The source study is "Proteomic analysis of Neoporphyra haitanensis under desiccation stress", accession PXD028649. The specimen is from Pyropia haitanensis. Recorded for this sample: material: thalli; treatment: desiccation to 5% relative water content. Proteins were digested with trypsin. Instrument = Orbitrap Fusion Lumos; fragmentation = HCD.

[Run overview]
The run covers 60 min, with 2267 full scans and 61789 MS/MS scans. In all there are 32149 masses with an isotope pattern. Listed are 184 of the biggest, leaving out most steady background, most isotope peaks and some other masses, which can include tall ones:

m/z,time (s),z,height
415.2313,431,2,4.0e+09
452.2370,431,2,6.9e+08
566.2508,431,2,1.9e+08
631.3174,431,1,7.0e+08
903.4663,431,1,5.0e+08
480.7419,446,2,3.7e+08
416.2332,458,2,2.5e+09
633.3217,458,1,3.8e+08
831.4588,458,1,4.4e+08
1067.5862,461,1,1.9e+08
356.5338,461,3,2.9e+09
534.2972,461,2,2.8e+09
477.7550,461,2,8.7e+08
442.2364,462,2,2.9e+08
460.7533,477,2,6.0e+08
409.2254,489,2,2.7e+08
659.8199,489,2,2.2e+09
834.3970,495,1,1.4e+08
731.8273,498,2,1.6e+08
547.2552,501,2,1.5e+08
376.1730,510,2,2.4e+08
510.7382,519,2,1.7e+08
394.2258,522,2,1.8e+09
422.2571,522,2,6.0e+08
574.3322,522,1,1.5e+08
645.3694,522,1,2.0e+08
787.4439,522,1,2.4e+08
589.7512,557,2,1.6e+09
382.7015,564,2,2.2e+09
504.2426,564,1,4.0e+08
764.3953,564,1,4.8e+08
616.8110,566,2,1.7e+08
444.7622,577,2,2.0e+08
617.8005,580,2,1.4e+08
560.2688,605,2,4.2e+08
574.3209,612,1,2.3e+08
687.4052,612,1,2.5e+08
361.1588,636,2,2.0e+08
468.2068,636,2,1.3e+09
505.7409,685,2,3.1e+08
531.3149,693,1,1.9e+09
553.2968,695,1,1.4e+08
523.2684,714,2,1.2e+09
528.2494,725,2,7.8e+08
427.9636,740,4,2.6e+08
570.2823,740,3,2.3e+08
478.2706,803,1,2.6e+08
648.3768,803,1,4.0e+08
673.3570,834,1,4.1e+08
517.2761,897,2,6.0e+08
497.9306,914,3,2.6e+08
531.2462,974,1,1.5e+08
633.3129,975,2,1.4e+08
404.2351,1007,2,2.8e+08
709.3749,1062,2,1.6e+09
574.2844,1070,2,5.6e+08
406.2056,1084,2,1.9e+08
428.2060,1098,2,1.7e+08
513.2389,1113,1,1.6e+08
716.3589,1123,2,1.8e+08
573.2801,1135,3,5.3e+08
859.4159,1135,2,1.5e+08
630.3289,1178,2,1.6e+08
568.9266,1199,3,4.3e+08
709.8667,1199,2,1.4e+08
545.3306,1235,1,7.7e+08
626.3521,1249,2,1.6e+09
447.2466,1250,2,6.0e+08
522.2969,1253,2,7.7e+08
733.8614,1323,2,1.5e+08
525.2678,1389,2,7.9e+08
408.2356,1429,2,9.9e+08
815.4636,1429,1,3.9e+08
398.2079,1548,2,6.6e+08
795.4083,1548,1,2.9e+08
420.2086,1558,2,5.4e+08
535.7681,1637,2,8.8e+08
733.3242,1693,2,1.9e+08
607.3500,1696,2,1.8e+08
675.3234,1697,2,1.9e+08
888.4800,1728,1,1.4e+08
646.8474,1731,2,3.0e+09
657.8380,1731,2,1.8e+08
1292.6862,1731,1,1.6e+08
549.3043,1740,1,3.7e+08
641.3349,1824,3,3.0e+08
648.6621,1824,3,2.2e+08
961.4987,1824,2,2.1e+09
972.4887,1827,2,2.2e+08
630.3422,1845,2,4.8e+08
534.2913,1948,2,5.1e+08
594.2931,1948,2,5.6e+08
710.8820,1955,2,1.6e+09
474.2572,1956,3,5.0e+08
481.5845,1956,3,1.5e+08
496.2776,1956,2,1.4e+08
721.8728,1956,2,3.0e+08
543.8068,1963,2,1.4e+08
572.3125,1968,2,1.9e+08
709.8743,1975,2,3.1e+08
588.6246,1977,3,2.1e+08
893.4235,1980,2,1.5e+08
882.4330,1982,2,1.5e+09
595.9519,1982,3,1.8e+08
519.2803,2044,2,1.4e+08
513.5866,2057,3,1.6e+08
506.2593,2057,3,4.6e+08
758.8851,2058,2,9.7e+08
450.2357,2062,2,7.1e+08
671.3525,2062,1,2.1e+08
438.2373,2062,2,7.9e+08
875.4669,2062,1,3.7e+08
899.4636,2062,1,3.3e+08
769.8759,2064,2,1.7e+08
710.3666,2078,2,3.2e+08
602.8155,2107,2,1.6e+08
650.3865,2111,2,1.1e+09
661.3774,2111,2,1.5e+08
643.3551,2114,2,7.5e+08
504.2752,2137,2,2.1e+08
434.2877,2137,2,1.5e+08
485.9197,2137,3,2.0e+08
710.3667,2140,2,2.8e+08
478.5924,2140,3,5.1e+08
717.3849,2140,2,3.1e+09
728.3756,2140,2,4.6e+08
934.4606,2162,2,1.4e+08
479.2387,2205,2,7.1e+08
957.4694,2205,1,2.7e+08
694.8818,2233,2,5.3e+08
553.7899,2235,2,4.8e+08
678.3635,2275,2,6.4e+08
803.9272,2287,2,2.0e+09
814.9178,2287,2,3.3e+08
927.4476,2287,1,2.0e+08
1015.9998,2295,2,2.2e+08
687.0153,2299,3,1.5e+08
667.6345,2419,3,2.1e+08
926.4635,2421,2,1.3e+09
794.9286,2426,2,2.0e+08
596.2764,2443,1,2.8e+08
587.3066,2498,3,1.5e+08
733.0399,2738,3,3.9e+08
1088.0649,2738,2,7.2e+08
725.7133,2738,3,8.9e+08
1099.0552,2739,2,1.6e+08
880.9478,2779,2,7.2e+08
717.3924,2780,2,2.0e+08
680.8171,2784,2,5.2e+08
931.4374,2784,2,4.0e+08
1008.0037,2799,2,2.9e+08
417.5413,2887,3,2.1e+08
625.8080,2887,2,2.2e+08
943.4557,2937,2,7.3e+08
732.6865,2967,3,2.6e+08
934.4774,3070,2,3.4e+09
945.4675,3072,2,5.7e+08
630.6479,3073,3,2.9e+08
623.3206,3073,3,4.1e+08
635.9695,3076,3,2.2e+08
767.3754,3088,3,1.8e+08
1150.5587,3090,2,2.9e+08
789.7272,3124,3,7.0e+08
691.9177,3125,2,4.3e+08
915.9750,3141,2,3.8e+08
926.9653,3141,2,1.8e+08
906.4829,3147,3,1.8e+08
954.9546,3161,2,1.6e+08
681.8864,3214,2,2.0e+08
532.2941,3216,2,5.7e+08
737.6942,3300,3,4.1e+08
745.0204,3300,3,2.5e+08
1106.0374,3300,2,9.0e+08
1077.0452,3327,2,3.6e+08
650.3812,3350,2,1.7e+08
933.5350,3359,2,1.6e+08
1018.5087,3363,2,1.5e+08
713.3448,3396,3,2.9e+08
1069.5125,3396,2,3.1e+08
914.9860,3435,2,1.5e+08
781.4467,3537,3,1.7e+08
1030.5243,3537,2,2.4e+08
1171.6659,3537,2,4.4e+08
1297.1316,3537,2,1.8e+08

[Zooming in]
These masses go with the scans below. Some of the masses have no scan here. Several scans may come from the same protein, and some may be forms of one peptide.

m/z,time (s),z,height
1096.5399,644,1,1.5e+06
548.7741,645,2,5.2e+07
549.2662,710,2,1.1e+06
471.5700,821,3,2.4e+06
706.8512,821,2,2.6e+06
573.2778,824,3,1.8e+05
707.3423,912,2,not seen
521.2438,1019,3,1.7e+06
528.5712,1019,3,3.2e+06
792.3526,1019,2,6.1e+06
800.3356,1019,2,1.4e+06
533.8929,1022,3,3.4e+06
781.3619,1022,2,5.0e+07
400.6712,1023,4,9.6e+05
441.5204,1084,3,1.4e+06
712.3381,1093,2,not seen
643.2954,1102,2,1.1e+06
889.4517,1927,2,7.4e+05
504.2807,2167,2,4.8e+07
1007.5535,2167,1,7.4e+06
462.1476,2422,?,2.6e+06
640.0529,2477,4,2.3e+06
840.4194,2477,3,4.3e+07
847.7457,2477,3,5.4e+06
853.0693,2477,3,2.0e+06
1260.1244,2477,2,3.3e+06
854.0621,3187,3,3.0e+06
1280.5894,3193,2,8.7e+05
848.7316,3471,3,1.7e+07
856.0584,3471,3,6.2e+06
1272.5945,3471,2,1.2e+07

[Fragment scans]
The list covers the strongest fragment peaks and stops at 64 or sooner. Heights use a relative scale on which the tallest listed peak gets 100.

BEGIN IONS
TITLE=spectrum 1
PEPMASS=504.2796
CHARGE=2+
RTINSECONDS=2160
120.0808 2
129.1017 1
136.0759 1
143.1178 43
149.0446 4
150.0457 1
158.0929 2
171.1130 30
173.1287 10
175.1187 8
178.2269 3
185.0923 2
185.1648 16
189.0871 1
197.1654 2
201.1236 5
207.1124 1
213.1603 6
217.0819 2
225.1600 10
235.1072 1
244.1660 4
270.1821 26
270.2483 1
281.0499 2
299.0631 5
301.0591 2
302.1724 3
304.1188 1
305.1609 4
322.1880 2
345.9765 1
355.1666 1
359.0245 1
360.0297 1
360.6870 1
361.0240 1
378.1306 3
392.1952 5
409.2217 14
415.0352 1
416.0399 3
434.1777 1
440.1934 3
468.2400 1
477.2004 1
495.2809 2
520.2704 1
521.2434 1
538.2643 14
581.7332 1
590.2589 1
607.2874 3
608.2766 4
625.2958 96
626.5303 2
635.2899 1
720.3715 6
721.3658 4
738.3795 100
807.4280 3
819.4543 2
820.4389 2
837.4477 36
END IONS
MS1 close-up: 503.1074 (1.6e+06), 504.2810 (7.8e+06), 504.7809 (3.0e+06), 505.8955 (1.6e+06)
Fragment assignments:
y1 +R 175.1187
y2 +F 322.1880
y3 +S 409.2217
y4 +E 538.2643
y5 +S 625.2958
y6 +L 738.3795
y7 +V 837.4477
b2 +GL 171.1130
b3 +V 270.1821
y1-17 158.0929
y2-17 305.1609
y3-17 392.1952
y5-18 607.2874
y6-18 720.3715
y6-18^2 360.6870
a2 143.1178
internal LS-28 173.1287
internal LV-28 185.1648
internal SE-28 189.0871
internal LS 201.1236
internal SF-28 207.1124
internal LV 213.1603
internal SE 217.0819
internal SF 235.1072
immonium F 120.0808
Best match: GLVLSESFR (confidence 99%)
From: a variant or close relative of Phycobilisome rod-core linker polypeptide cpcG (cpcG, Q1XDC2, Pyropia yezoensis)

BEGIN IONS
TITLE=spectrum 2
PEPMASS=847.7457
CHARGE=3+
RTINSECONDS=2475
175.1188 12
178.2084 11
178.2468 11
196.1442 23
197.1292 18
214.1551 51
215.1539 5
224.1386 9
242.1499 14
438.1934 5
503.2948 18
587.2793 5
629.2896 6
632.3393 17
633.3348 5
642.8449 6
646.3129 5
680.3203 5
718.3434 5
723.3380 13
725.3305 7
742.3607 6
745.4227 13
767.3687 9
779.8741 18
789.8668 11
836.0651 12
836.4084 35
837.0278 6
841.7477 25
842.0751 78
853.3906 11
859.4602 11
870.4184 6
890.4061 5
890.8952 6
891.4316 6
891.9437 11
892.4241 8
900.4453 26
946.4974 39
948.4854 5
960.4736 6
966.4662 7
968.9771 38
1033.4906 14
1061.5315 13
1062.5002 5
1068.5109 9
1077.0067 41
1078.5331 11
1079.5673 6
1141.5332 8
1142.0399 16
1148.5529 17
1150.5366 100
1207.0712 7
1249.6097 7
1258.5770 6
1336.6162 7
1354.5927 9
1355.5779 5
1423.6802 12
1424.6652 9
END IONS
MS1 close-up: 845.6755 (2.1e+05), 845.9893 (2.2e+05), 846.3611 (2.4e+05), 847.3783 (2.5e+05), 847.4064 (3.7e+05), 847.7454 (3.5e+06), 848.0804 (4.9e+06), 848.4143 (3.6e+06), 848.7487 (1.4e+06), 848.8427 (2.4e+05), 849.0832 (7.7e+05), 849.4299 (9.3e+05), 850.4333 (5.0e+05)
Fragment assignments: no ion series assigned
Best match: not identified

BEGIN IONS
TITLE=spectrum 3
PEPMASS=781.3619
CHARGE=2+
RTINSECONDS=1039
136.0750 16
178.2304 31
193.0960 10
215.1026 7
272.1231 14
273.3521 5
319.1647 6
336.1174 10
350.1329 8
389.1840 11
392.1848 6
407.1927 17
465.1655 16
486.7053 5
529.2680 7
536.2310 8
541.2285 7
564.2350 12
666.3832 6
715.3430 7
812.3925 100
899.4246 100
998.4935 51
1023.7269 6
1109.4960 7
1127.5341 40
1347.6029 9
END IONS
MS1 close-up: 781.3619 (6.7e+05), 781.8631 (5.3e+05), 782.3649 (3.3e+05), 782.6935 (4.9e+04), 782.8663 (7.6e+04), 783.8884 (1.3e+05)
Fragment assignments:
y4 529.2680
y6 +GE 715.3430
y7 +P 812.3925
y8 +S 899.4246
y9 +V 998.4935
y10 +E 1127.5341
y12 +GY 1347.6029
b2 +VD 215.1026
b3 +G 272.1231
b5 +YE 564.2350
internal DGY 336.1174
internal GYE 350.1329
internal YEV 392.1848
internal DGYE 465.1655
internal PGEEQ 541.2285
immonium Y 136.0750
Best match: VDGYEVSPGEEQPR (confidence 99%)
From: Phycobilisome rod-core linker polypeptide cpcG (cpcG, Q1XDC2, Pyropia yezoensis)

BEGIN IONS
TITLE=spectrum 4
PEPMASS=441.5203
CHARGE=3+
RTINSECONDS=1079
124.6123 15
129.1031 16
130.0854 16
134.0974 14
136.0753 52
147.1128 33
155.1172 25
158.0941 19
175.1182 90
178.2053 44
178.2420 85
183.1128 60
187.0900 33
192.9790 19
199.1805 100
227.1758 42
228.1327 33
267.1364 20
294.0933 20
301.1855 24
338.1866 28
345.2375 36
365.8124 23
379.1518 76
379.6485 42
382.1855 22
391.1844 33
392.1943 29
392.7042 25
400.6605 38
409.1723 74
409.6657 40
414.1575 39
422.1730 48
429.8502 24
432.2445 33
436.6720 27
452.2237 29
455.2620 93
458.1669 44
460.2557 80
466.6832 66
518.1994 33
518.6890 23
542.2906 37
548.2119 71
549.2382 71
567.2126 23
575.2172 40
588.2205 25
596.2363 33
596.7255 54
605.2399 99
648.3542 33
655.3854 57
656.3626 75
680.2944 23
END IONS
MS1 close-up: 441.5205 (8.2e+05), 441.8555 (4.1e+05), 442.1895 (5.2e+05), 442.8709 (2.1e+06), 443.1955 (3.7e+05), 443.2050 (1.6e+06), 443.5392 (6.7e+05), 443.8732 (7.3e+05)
Fragment assignments:
y1 +R 175.1182
y2 +Y 338.1866
y3 +N 452.2237
y7^2 466.6832
y8^2 +Y 548.2119
y8^3 365.8124
y9^2 +N 605.2399
b2 +LN 228.1327
y1-17 158.0941
y4-17 549.2382
y7-17^2 458.1669
y9-18^2 596.2363
y9-17^2 596.7255
immonium Y 136.0753
Best match: LNYDVNNNYR, carrying a calcium ion in place of two protons (+37.947 Da) at an undetermined site (confidence 90%)
From: Phycobilisome rod-core linker polypeptide cpcG (cpcG, Q1XDC2, Pyropia yezoensis)

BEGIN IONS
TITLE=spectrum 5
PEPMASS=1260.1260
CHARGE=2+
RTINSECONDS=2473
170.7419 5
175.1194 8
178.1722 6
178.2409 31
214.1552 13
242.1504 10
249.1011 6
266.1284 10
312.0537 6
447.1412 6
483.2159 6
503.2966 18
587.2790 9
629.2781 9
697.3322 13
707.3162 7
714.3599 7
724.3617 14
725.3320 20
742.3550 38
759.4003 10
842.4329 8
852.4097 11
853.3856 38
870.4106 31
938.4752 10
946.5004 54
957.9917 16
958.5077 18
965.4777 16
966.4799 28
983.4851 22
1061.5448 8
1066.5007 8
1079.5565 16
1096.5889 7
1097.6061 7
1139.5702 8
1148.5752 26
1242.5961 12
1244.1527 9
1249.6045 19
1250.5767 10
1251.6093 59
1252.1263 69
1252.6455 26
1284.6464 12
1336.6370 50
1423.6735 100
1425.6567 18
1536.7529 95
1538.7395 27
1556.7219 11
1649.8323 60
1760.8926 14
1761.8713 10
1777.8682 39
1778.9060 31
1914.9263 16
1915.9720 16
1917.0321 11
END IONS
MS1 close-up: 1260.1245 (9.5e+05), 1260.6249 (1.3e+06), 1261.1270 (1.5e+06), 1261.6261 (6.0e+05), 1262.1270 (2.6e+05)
Fragment assignments:
y1 +R 175.1194
y4 +SQL 503.2966
y8 946.5004
y10 +SD 1148.5752
y11 +T 1249.6045
y12 +S 1336.6370
y13 +S 1423.6735
y14 +L 1536.7529
y15 +I 1649.8323
y16 +Q 1777.8682
y17 +H 1914.9263
y17^2 957.9917
y20^2 +FSE 1139.5702
b2 +QI 242.1504
b6 742.3550
b7 +Q 870.4106
b8 +I 983.4851
b9 +L 1096.5889
y7-17 842.4329
y16-17 1760.8926
b5-18 587.2790
b6-17 725.3320
b7-18 852.4097
b7-17 853.3856
b8-18 965.4777
b8-17 966.4799
b9-17 1079.5565
b11-18 1252.6455
b14-17 1556.7219
a2 214.1552
a6 714.3599
prec-17^2 1251.6093
Best match: QIFSEHQILSSTSDSNLESQLR (confidence 99%)
From: Phycobilisome rod-core linker polypeptide cpcG (cpcG, Q1XDC2, Pyropia yezoensis)

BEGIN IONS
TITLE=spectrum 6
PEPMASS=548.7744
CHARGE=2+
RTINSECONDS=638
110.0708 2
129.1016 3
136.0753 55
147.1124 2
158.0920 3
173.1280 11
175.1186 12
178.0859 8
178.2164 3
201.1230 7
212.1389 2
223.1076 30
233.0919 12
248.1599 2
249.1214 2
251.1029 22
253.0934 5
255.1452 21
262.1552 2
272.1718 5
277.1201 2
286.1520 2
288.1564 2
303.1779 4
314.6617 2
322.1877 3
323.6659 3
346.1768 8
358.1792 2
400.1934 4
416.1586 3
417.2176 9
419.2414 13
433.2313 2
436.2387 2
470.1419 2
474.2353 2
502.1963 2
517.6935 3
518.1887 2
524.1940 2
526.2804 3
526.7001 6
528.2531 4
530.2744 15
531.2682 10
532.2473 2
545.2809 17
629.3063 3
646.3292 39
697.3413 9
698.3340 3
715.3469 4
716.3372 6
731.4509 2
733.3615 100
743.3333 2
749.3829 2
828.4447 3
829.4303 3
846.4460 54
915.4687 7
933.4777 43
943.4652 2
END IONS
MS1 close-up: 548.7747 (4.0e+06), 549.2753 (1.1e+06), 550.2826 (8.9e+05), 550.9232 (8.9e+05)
Fragment assignments:
y1 +R 175.1186
y2 +Q 303.1779
y3 +N 417.2176
y4 +Q 545.2809
y5 +T 646.3292
y5^2 323.6659
y6 +S 733.3615
y7 +L 846.4460
y8 +S 933.4777
b2 +YS 251.1029
y1-17 158.0920
y2-17 286.1520
y3-17 400.1934
y4-17 528.2531
y5-17 629.3063
y5-18^2 314.6617
y6-18 715.3469
y6-17 716.3372
y6-18^2 358.1792
y8-18 915.4687
b2-18 233.0919
b3-18 346.1768
a2 223.1076
internal SL-28 173.1280
internal SL 201.1230
internal SLS 288.1564
immonium Y 136.0753
Best match: YSLSTQNQR (confidence 99%)
From: Phycobilisome rod-core linker polypeptide cpcG (cpcG, Q1XDC2, Pyropia yezoensis)

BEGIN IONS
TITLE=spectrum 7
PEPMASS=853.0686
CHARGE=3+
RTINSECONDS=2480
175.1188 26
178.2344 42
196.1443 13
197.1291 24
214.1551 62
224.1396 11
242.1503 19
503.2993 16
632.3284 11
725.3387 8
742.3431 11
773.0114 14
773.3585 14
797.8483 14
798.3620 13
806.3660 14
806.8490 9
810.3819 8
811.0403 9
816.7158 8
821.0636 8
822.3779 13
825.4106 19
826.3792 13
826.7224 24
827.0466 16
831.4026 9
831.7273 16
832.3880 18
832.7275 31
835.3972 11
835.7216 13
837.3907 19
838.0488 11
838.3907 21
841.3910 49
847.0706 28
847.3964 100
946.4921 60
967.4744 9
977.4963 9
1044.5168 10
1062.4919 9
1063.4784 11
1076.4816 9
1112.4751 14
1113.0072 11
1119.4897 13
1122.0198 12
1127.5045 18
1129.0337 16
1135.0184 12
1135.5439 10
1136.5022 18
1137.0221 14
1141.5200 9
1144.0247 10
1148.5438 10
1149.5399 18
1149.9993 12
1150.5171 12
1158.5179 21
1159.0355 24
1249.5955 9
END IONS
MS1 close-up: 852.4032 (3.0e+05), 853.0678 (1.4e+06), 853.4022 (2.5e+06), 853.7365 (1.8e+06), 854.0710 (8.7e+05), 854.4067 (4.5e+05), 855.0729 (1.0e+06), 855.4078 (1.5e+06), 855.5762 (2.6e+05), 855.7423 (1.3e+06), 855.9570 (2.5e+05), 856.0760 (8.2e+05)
Fragment assignments:
y1 +R 175.1188
y4 +SQL 503.2993
y5 +E 632.3284
y8 +SNL 946.4921
y10 +SD 1148.5438
y11 +T 1249.5955
y15^2 825.4106
y20^2 1158.5179
y21^3 +I 810.3819
b2 +QI 242.1503
b14^2 806.3660
y19-17^2 1076.4816
y20-18^2 1149.5399
y20-17^2 1149.9993
b2-18 224.1396
b14-17^2 797.8483
a2 214.1551
prec-18^3 847.0706
prec-17^3 847.3964
Best match: QIFSEHQILSSTSDSNLESQLR with a calcium ion in place of two protons (+37.947 Da); the site is not settled (confidence 40%)
From: Phycobilisome rod-core linker polypeptide cpcG (cpcG, Q1XDC2, Pyropia yezoensis), if the peptide is right

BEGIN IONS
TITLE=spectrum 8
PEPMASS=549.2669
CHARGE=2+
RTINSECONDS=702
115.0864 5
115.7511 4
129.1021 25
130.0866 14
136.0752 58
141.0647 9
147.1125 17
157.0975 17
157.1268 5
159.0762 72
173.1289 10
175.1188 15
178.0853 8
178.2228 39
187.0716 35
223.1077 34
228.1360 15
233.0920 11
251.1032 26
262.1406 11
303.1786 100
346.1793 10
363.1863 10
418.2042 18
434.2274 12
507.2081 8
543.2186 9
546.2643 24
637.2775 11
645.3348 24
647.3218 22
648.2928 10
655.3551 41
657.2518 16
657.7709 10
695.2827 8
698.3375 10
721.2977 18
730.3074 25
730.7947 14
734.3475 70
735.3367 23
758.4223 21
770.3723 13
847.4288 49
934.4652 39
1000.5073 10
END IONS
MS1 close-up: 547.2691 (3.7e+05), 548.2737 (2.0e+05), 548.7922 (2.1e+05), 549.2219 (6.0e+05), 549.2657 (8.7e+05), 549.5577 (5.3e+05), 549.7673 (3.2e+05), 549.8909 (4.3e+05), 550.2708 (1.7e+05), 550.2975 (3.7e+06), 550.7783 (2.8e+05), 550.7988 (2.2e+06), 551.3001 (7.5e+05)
Compared with scan 6, the neutral mass is about 0.98 Da heavier. The peaks in common include scan 6's b2, y1 and y2. Moved by the same mass: scan 6's y3 to 418.2042, y4 to 546.2643, y5 to 647.3218, y6 to 734.3475, y7 to 847.4288.
Fragment assignments:
y1 +R 175.1188
y2 +Q 303.1786
y3 +N(+0.98) 418.2042
y4 +Q 546.2643
y5 +T 647.3218
y6 +S 734.3475
y7 +L 847.4288
y8 +S 934.4652
b2 +YS 251.1032
b2-18 233.0920
b3-18 346.1793
a2 223.1077
immonium Y 136.0752
Best match: YSLSTQN(+0.98)QR (confidence 98%)
From: Phycobilisome rod-core linker polypeptide cpcG (cpcG, Q1XDC2, Pyropia yezoensis)

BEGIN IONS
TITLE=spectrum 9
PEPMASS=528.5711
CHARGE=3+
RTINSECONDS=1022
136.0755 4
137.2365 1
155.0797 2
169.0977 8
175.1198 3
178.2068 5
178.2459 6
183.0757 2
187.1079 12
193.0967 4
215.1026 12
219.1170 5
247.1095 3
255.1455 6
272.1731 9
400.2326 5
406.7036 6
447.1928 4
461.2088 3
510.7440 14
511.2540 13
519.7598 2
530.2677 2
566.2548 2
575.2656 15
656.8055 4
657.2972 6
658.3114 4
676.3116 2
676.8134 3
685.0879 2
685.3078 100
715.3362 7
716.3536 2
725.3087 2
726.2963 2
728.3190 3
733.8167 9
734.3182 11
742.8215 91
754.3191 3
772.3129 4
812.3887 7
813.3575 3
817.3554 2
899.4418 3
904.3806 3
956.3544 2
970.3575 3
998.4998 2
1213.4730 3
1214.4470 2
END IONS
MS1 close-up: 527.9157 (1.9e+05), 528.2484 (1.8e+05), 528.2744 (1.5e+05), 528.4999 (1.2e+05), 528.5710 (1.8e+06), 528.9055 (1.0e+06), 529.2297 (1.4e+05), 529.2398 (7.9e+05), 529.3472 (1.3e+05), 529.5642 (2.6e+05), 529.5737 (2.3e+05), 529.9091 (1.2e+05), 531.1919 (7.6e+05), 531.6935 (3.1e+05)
Against scan 3, this peptide measures about 21.98 Da heavier. Shared peaks include that scan's b2, y6, y7, y8 and y9.
Fragment assignments:
y1 +R 175.1198
y2 +P 272.1731
y3 +Q 400.2326
y5 +EE 658.3114
y6 +G 715.3362
y7 +P 812.3887
y7^2 406.7036
y8 +S 899.4418
y9 +V 998.4998
y10^2 +E(+21.98) 575.2656
y11^2 +Y 656.8055
y12^2 +G 685.3078
y13^2 +D 742.8215
b2 +VD 215.1026
b7 772.3129
y2-17 255.1455
y4-18 511.2540
y10-18^2 566.2548
y12-18^2 676.3116
y13-18^2 733.8167
y13-17^2 734.3182
b7-18 754.3191
a2 187.1079
immonium Y 136.0755
Best match: VDGYEVSPGEEQPR and a sodium ion in place of a proton (+21.982 Da), position not fixed by the fragments (confidence 90%)
From: Phycobilisome rod-core linker polypeptide cpcG (cpcG, Q1XDC2, Pyropia yezoensis)

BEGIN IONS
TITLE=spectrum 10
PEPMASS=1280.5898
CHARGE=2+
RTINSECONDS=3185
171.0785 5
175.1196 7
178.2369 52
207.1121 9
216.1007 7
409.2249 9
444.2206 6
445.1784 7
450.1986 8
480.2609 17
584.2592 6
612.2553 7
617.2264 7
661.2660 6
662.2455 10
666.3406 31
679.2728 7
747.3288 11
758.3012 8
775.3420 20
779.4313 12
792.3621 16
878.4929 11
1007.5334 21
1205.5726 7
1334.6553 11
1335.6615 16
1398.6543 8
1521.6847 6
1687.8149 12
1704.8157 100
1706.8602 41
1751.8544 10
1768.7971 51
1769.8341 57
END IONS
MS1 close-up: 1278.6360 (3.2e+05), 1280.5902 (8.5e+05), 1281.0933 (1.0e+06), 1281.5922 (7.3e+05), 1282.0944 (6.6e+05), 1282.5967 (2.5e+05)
Fragment assignments:
y1 +R 175.1196
y3 +AY 409.2249
y4 +A 480.2609
y5 +W 666.3406
y6 +I 779.4313
y7 +V 878.4929
y8 +E 1007.5334
y11 +EM(+15.99)D 1398.6543
y15 1768.7971
b4 450.1986
b6 +DN 679.2728
b7 +L 792.3621
y11-64 1334.6553
b6-18 661.2660
b6-17 662.2455
b7-17 775.3420
a2 207.1121
y11-64+i 1335.6615
Best match: AYNTDNLPSSVEM(+15.99)DEVIWAAYR (confidence 99%)
From: a variant or close relative of Phycobilisome rod-core linker polypeptide cpcG (cpcG, Q1XDC2, Pyropia yezoensis)

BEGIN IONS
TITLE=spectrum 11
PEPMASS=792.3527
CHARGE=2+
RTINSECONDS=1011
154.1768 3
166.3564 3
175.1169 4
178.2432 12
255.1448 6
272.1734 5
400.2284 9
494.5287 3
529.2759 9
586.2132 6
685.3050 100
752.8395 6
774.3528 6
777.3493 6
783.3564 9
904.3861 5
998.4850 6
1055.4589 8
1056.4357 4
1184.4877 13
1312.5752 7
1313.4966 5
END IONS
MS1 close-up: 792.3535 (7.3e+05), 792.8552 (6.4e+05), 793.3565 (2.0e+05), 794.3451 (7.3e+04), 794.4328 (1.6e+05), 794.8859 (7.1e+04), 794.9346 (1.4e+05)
The same neutral mass as scan 9, at another charge and at about the same time. The peaks in common include scan 9's y1, y2, y3, y9 and y12^2.
Fragment assignments:
y1 +R 175.1169
y2 +P 272.1734
y3 +Q 400.2284
y4 +E 529.2759
y9 998.4850
y11 +YE(+21.98) 1312.5752
y12^2 +G 685.3050
b5 586.2132
b11 1184.4877
y2-17 255.1448
prec-18^2 783.3564
Best match: VDGYEVSPGEEQPR, carrying a sodium ion in place of a proton (+21.982 Da) at an undetermined site (confidence 90%)
From: Phycobilisome rod-core linker polypeptide cpcG (cpcG, Q1XDC2, Pyropia yezoensis)

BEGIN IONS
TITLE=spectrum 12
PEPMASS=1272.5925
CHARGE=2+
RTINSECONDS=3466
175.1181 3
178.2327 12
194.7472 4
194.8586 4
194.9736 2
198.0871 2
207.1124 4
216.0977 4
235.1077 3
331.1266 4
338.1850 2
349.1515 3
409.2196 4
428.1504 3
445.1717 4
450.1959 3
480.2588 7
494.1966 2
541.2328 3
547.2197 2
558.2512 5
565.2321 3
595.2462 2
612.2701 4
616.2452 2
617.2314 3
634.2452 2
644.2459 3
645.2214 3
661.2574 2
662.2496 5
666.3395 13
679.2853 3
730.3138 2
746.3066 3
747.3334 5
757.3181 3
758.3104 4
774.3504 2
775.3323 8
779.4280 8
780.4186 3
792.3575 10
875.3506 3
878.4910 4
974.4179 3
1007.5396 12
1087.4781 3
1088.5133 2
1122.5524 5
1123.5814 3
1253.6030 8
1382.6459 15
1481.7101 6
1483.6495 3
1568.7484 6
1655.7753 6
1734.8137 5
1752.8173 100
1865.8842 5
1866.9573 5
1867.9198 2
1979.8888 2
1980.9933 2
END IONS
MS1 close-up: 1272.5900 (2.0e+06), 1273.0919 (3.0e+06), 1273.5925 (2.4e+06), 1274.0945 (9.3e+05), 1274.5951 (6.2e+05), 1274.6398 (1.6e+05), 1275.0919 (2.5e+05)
Compared with scan 10, the neutral mass is about 15.99 Da lighter. Recurring here: that scan's b7, y1, y3, y4, y5, y6, y7 and y8. Shifted by that mass: scan 10's y11 to 1382.6459, y15 to 1752.8173.
Fragment assignments:
y1 +R 175.1181
y2 +Y 338.1850
y3 +A 409.2196
y4 +A 480.2588
y5 +W 666.3395
y6 +I 779.4280
y7 +V 878.4910
y8 +E 1007.5396
y9 +D 1122.5524
y10 +M 1253.6030
y11 +E 1382.6459
y12 +V 1481.7101
y13 +S 1568.7484
y14 +S 1655.7753
y15 +P 1752.8173
y16 +L 1865.8842
b2 +AY 235.1077
b3 +N 349.1515
b4 +T 450.1959
b5 +D 565.2321
b7 +NL 792.3575
y15-18 1734.8137
b5-18 547.2197
b6-18 661.2574
b6-17 662.2496
b7-18 774.3504
b7-17 775.3323
a2 207.1124
internal NT-18 198.0871
internal NT 216.0977
internal NTD 331.1266
internal NTDN 445.1717
Best match: AYNTDNLPSSVEMDEVIWAAYR (confidence 99%)
From: a variant or close relative of Phycobilisome rod-core linker polypeptide cpcG (cpcG, Q1XDC2, Pyropia yezoensis)

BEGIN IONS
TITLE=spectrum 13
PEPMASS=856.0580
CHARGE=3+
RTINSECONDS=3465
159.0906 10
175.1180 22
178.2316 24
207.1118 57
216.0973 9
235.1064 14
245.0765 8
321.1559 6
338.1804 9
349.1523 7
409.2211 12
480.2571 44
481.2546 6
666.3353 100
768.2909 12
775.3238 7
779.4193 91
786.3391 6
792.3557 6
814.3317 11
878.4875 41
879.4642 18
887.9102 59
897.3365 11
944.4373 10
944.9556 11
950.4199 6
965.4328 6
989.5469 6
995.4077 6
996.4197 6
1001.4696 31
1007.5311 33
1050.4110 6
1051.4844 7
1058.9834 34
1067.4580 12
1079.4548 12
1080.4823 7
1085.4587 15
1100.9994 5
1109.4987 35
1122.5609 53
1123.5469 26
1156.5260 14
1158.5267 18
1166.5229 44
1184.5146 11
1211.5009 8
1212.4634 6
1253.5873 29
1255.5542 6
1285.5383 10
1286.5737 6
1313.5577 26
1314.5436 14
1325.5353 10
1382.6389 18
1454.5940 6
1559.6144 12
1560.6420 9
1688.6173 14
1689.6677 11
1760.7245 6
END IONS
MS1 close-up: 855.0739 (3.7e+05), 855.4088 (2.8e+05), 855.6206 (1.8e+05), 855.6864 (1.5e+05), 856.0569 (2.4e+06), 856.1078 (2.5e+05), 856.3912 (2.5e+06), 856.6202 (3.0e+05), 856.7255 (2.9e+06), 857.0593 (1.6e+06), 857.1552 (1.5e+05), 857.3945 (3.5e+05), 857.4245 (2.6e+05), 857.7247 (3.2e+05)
Fragment assignments: no ion series assigned
Best match: none found

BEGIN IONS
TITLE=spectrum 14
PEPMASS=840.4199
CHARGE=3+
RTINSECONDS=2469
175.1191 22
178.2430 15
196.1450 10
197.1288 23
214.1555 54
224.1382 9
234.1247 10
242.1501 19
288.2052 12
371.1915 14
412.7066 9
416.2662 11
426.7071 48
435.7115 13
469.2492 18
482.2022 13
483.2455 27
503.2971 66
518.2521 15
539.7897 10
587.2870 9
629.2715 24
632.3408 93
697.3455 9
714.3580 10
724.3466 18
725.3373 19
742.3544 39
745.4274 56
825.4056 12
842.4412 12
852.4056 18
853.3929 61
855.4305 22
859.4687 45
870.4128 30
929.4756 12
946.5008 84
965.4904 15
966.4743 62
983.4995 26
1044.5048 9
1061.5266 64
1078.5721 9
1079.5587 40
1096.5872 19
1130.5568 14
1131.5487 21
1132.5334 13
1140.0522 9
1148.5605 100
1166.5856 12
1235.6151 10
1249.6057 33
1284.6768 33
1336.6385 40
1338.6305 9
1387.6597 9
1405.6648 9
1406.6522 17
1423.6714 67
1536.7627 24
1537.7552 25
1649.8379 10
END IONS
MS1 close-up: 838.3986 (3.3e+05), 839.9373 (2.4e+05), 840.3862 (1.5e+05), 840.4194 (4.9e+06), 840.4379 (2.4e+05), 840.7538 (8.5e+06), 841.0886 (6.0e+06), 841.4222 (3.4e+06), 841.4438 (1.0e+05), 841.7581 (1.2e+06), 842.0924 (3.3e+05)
Same neutral mass as scan 5, at another charge and at about the same time. Shared peaks include scan 5's y4, y8, y10, y11, y12, y13, y14 and y15.
Fragment assignments:
y1 +R 175.1191
y2 +L 288.2052
y3 +Q 416.2662
y4 +S 503.2971
y5 +E 632.3408
y6 +L 745.4274
y7 +N 859.4687
y8 +S 946.5008
y9 +D 1061.5266
y10 +S 1148.5605
y11 +T 1249.6057
y12 +S 1336.6385
y13 +S 1423.6714
y14 +L 1536.7627
y15 +I 1649.8379
b2 +QI 242.1501
b6 742.3544
b7 +Q 870.4128
b7^2 435.7115
b8 +I 983.4995
b9 +L 1096.5872
y7-17 842.4412
y8-17 929.4756
y9-17 1044.5048
y10-18 1130.5568
y10-17 1131.5487
y13-18 1405.6648
y13-17 1406.6522
b2-18 224.1382
b5-18 587.2870
b6-18 724.3466
b6-17 725.3373
b7-18 852.4056
b7-17 853.3929
b7-18^2 426.7071
b8-18 965.4904
b8-17 966.4743
b8-18^2 483.2455
b9-18 1078.5721
b9-17 1079.5587
b9-18^2 539.7897
b10-17 1166.5856
a2 214.1555
a6 714.3580
internal SEHQ 482.2022
y14+i 1537.7552
Best match: QIFSEHQILSSTSDSNLESQLR (confidence 99%)
From: Phycobilisome rod-core linker polypeptide cpcG (cpcG, Q1XDC2, Pyropia yezoensis)

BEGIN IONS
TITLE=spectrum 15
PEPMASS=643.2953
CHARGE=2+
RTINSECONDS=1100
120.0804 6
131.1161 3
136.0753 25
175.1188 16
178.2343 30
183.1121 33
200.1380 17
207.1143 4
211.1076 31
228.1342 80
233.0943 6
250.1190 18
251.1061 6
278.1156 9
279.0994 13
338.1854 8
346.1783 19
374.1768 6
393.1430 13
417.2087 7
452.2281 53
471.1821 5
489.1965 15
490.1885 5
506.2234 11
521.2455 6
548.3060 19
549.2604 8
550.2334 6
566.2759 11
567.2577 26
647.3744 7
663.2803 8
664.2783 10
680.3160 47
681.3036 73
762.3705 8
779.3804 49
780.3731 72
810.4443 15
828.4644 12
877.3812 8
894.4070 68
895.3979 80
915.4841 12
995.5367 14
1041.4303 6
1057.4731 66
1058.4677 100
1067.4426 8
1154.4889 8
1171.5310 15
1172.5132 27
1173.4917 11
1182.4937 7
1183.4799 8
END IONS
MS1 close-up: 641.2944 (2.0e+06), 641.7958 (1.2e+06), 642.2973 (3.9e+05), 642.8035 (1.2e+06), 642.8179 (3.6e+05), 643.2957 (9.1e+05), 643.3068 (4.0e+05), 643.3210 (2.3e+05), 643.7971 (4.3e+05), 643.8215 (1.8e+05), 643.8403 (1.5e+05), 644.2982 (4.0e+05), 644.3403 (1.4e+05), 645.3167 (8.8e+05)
Against scan 4, the neutral mass is about 36.96 Da lighter. The peaks in common include that scan's b2, y1, y2 and y3.
Fragment assignments:
y1 +R 175.1188
y2 +Y 338.1854
y3 +N 452.2281
y4 +N(+0.98) 567.2577
y5 +N 681.3036
y6 +V 780.3731
y7 +D 895.3979
y8 +Y 1058.4677
y9 +N 1172.5132
b2 +LN 228.1342
b4 +YD 506.2234
y4-17 550.2334
y5-17 664.2783
y7-18 877.3812
y8-17 1041.4303
y9-18 1154.4889
b2-17 211.1076
b3-17 374.1768
b4-17 489.1965
a2 200.1380
internal NY-28 250.1190
internal YD-28 251.1061
internal NY 278.1156
internal YD 279.0994
internal NYD 393.1430
immonium Y 136.0753
Best match: LNYDVNN(+0.98)NYR (confidence 95%)
From: Phycobilisome rod-core linker polypeptide cpcG (cpcG, Q1XDC2, Pyropia yezoensis)

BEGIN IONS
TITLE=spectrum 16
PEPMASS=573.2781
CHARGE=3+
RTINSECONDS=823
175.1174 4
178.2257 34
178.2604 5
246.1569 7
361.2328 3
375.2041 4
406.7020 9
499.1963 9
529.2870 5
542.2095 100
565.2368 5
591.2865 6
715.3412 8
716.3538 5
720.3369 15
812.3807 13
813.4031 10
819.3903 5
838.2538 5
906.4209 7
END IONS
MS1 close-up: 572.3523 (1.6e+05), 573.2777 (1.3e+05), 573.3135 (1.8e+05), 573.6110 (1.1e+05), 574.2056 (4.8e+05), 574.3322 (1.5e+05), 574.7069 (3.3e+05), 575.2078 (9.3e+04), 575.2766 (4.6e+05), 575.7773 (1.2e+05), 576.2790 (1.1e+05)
Relative to scan 3, the neutral mass is about 156.10 Da heavier. Shared peaks include that scan's y6 and y7. Moved by the same mass: scan 3's b5 to 720.3369 (b6 here).
Fragment assignments:
y1 +R 175.1174
y6 715.3412
y7 +P 812.3807
y7^2 406.7020
b5 591.2865
b6 +E 720.3369
b7 +V 819.3903
b8 +S 906.4209
Best match: RVDGYEVSPGEEQPR (confidence 90%)
From: Phycobilisome rod-core linker polypeptide cpcG (cpcG, Q1XDC2, Pyropia yezoensis)

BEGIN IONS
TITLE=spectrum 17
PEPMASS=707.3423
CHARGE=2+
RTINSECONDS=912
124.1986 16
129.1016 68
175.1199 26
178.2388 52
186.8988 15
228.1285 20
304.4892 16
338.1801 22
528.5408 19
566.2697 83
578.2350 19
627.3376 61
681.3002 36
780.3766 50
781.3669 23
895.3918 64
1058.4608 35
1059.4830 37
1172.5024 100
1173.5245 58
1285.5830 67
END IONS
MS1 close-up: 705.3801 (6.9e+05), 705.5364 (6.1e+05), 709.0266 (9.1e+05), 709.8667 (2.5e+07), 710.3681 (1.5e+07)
Relative to scan 15, this peptide measures about 128.09 Da heavier. The peaks in common include scan 15's y1, y2, y5, y6, y7, y8 and y9.
Fragment assignments:
y1 +R 175.1199
y2 +Y 338.1801
y4 +NN 566.2697
y5 +N(+0.98) 681.3002
y6 +V 780.3766
y7 +D 895.3918
y8 +Y 1058.4608
y9 +N 1172.5024
y10 +L 1285.5830
y9-17^2 578.2350
b9-17 1059.4830
Best match: KLNYDVN(+0.98)NNYR (confidence 95%)
From: Phycobilisome rod-core linker polypeptide cpcG (cpcG, Q1XDC2, Pyropia yezoensis)

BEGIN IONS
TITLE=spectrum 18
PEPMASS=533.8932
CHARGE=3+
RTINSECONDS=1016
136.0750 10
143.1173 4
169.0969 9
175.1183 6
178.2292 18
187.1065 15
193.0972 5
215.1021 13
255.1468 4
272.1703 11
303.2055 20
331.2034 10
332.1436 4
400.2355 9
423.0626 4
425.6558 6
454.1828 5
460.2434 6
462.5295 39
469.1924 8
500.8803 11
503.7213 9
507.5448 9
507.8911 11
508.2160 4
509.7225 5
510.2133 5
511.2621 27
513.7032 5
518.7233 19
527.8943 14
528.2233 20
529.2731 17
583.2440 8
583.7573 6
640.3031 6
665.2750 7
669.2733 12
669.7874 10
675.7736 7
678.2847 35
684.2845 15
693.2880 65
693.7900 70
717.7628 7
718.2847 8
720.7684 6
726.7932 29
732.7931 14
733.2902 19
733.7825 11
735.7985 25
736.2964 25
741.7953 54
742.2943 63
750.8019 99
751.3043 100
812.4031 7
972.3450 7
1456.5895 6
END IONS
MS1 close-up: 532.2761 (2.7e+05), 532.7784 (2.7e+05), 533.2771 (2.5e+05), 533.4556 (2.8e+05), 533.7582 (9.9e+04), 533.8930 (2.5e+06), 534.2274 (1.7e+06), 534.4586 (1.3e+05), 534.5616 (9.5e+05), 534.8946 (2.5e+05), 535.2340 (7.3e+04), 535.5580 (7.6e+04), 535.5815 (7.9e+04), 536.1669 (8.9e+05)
Compared with scan 9, the neutral mass is about 15.97 Da heavier. Recurring here: that scan's b2, y1, y2 and y3. Moved by the same mass, divided by the ion's charge: scan 9's y10^2 to 583.2440, y12^2 to 693.2880, y13^2 to 750.8019.
Fragment assignments:
y1 +R 175.1183
y2 +P 272.1703
y3 +Q 400.2355
y4 +E 529.2731
y8^2 469.1924
y9^2 +V 518.7233
y10^2 +E 583.2440
y12^2 +GY 693.2880
y12^3 462.5295
y13^2 +D 750.8019
b2 +VD 215.1021
y2-17 255.1468
y4-18 511.2621
y9-18^2 509.7225
y9-17^2 510.2133
y12-18^2 684.2845
y13-18^2 741.7953
y13-17^2 742.2943
a2 187.1065
prec-18^3 527.8943
prec-17^3 528.2233
immonium Y 136.0750
y12^2+i 693.7900
y13^2+i 751.3043
Best match: VDGYEVSPGEEQPR with a calcium ion in place of two protons (+37.947 Da); the site is not settled (confidence 90%)
From: Phycobilisome rod-core linker polypeptide cpcG (cpcG, Q1XDC2, Pyropia yezoensis)

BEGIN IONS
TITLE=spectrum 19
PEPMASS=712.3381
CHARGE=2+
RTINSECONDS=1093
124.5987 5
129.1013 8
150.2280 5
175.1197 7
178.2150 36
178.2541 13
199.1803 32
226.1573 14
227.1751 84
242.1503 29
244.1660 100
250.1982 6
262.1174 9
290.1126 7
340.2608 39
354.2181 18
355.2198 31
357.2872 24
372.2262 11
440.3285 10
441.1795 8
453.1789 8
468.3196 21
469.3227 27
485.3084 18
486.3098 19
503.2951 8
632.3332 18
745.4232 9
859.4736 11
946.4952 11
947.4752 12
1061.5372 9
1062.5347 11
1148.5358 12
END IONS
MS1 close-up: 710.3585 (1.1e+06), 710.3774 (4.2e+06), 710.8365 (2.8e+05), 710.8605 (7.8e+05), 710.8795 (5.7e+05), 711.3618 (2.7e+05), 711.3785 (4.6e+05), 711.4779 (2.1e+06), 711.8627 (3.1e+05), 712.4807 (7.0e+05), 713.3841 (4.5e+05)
Compared with scan 5, this peptide measures about 1095.58 Da lighter. Recurring here: scan 5's y1, y4 and y8.
Fragment assignments:
y1 +R 175.1197
y4 +SQL 503.2951
y5 +E 632.3332
y6 +L 745.4232
y7 +N 859.4736
y8 +S 946.4952
y9 +D 1061.5372
y10 +S 1148.5358
y9+i 1062.5347
Best match: SSTSDSNLESQLR (confidence 90%)
From: Phycobilisome rod-core linker polypeptide cpcG (cpcG, Q1XDC2, Pyropia yezoensis)

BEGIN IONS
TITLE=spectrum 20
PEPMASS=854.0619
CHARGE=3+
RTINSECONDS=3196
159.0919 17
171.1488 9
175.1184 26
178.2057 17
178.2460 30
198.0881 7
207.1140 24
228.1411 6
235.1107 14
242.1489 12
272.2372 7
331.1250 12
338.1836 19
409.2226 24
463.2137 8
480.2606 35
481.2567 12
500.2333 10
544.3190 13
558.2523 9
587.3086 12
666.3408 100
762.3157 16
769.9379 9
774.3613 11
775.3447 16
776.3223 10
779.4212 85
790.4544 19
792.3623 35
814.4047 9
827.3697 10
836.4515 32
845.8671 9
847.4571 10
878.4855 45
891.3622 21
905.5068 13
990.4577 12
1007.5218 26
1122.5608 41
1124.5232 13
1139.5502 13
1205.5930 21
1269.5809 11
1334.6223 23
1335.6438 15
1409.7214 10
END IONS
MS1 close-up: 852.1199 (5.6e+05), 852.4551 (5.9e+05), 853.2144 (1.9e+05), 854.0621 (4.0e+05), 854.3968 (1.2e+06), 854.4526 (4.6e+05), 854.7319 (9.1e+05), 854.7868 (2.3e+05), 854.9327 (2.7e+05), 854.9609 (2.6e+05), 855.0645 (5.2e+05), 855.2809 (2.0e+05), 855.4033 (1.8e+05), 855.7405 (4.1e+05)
Same neutral mass as scan 10, in a different charge state and at about the same time. The peaks in common include that scan's b7, y1, y3, y4, y5, y6, y7 and y8.
Fragment assignments:
y1 +R 175.1184
y2 +Y 338.1836
y3 +A 409.2226
y4 +A 480.2606
y5 +W 666.3408
y6 +I 779.4212
y7 +V 878.4855
y8 +E 1007.5218
y9 +D 1122.5608
y10 +M(+15.99) 1269.5809
b2 +AY 235.1107
b7 792.3623
y10-64 1205.5930
y14-18^2 827.3697
a2 207.1140
internal NTD 331.1250
internal PSSVE 500.2333
immonium W 159.0919
Best match: AYNTDNLPSSVEM(+15.99)DEVIWAAYR (confidence 99%)
From: a variant or close relative of Phycobilisome rod-core linker polypeptide cpcG (cpcG, Q1XDC2, Pyropia yezoensis)

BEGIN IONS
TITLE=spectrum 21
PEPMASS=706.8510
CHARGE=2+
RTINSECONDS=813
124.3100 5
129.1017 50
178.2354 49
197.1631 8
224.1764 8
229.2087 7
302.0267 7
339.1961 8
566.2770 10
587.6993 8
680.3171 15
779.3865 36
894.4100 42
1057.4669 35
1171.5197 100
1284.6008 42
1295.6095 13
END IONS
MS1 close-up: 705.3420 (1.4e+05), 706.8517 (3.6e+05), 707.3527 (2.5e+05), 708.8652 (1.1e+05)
Relative to scan 17, the neutral mass is about 0.98 Da lighter. The peaks in common include that scan's y4. Moved by the same mass: scan 17's y5 to 680.3171, y6 to 779.3865, y7 to 894.4100, y8 to 1057.4669, y9 to 1171.5197.
Fragment assignments:
y4 566.2770
y5 +N 680.3171
y6 +V 779.3865
y7 +D 894.4100
y8 +Y 1057.4669
y9 +N 1171.5197
y10 +L 1284.6008
b2-18 224.1764
Best match: KLNYDVNNNYR (confidence 99%)
From: Phycobilisome rod-core linker polypeptide cpcG (cpcG, Q1XDC2, Pyropia yezoensis)

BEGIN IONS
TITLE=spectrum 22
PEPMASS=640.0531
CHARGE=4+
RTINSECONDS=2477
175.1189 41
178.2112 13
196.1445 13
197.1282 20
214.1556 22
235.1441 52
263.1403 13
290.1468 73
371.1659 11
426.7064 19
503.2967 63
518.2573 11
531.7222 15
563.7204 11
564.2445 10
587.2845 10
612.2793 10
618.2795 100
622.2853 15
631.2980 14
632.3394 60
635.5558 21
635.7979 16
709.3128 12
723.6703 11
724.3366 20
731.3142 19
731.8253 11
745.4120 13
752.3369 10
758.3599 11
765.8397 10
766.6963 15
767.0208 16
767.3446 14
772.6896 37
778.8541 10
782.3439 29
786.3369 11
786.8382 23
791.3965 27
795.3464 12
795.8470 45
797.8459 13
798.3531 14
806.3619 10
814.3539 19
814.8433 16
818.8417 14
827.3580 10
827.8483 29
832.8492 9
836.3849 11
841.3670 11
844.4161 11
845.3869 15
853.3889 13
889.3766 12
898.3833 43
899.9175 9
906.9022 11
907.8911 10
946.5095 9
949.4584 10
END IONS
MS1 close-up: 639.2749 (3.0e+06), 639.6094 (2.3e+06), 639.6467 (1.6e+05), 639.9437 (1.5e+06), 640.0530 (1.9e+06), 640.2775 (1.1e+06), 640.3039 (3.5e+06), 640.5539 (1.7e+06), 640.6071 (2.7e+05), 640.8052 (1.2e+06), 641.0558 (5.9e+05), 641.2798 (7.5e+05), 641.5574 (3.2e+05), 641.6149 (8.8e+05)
Fragment assignments:
y1 +R 175.1189
y4 +SQL 503.2967
y5 +E 632.3394
y6 +L 745.4120
y8 +SN 946.5095
y13^2 731.3142
y19^3 723.6703
y20^3 +F 772.6896
b14^2 806.3619
b16^2 +SN 906.9022
y14-18^2 778.8541
y16-17^2 899.9175
b5-18 587.2845
b6-18 724.3366
b7-17 853.3889
b7-18^2 426.7064
b14-17^2 797.8459
b15-17^2 841.3670
b16-17^2 898.3833
a2 214.1556
prec-18^4 635.5558
prec-17^4 635.7979
b14-17^2+i 798.3531
Best match: QIFSEHQILSSTSDSNLESQLR, carrying a calcium ion in place of two protons (+37.947 Da) at an undetermined site (confidence 40%)
From: Phycobilisome rod-core linker polypeptide cpcG (cpcG, Q1XDC2, Pyropia yezoensis), if the peptide is right

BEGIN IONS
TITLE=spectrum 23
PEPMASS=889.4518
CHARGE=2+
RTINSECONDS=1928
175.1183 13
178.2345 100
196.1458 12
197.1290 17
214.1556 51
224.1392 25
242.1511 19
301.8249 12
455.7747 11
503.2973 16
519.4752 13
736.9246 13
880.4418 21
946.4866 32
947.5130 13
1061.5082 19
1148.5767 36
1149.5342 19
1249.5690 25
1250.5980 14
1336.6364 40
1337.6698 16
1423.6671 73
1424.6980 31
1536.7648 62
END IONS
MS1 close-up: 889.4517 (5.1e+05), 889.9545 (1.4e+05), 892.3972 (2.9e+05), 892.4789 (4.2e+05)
Compared with scan 19, the neutral mass is about 354.23 Da heavier. The peaks in common include that scan's y1, y4 and y8.
Fragment assignments:
y1 +R 175.1183
y4 +SQL 503.2973
y8 946.4866
y9 +D 1061.5082
y10 +S 1148.5767
y12 +ST 1336.6364
y13 +S 1423.6671
y14 +L 1536.7648
b2 +QI 242.1511
b2-18 224.1392
a2 214.1556
prec-18^2 880.4418
Best match: QILSSTSDSNLESQLR (confidence 99%)
From: Phycobilisome rod-core linker polypeptide cpcG (cpcG, Q1XDC2, Pyropia yezoensis)

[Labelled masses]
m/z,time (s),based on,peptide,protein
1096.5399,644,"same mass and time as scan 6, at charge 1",YSLSTQNQR,cpcG
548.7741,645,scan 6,YSLSTQNQR,cpcG
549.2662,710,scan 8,YSLSTQN(+0.98)QR,cpcG
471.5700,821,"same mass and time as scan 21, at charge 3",KLNYDVNNNYR,cpcG
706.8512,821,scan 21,KLNYDVNNNYR,cpcG
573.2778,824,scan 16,RVDGYEVSPGEEQPR,cpcG
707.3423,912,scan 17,KLNYDVN(+0.98)NNYR,cpcG
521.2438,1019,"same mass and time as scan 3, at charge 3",VDGYEVSPGEEQPR,cpcG
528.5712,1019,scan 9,VDGYEVSPGEEQPR + a sodium ion in place of a proton (+21.982 Da) (site open),cpcG
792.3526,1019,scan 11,"VDGYEVSPGEEQPR plus a sodium ion in place of a proton (+21.982 Da), site not determined",cpcG
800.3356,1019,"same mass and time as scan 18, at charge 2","VDGYEVSPGEEQPR and a calcium ion in place of two protons (+37.947 Da), position not fixed by the fragments",cpcG
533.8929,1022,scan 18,VDGYEVSPGEEQPR with a calcium ion in place of two protons (+37.947 Da) (unlocalised),cpcG
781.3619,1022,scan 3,VDGYEVSPGEEQPR,cpcG
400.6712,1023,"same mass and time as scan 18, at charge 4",VDGYEVSPGEEQPR + a calcium ion in place of two protons (+37.947 Da) (site open),cpcG
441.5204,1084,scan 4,LNYDVNNNYR with a calcium ion in place of two protons (+37.947 Da) (unlocalised),cpcG
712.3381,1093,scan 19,SSTSDSNLESQLR,cpcG
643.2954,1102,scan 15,LNYDVNN(+0.98)NYR,cpcG
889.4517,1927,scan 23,QILSSTSDSNLESQLR,cpcG
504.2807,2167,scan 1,GLVLSESFR,a variant or close relative of cpcG
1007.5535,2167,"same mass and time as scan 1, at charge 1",GLVLSESFR,a variant or close relative of cpcG
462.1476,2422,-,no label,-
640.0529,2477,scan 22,QIFSEHQILSSTSDSNLESQLR + a calcium ion in place of two protons (+37.947 Da) (site open) (only a guess),"cpcG, if the peptide is right"
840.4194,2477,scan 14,QIFSEHQILSSTSDSNLESQLR,cpcG
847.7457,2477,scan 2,no label,-
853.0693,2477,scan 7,QIFSEHQILSSTSDSNLESQLR + a calcium ion in place of two protons (+37.947 Da) (site open) (only a guess),"cpcG, if the peptide is right"
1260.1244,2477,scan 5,QIFSEHQILSSTSDSNLESQLR,cpcG
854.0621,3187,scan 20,AYNTDNLPSSVEM(+15.99)DEVIWAAYR,a variant or close relative of cpcG
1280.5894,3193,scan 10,AYNTDNLPSSVEM(+15.99)DEVIWAAYR,a variant or close relative of cpcG
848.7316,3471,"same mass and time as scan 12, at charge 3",AYNTDNLPSSVEMDEVIWAAYR,a variant or close relative of cpcG
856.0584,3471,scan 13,no label,-
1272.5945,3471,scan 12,AYNTDNLPSSVEMDEVIWAAYR,a variant or close relative of cpcG

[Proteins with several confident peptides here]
- Scans 1, 3, 4, 5, 6, 8, 9, 10, 11, 12, 14, 15, 16, 17, 18, 19, 20, 21 and 23: 10 peptides of Phycobilisome rod-core linker polypeptide cpcG (cpcG, Q1XDC2, Pyropia yezoensis) or of its close relatives. Scans 7 and 22 may belong here too.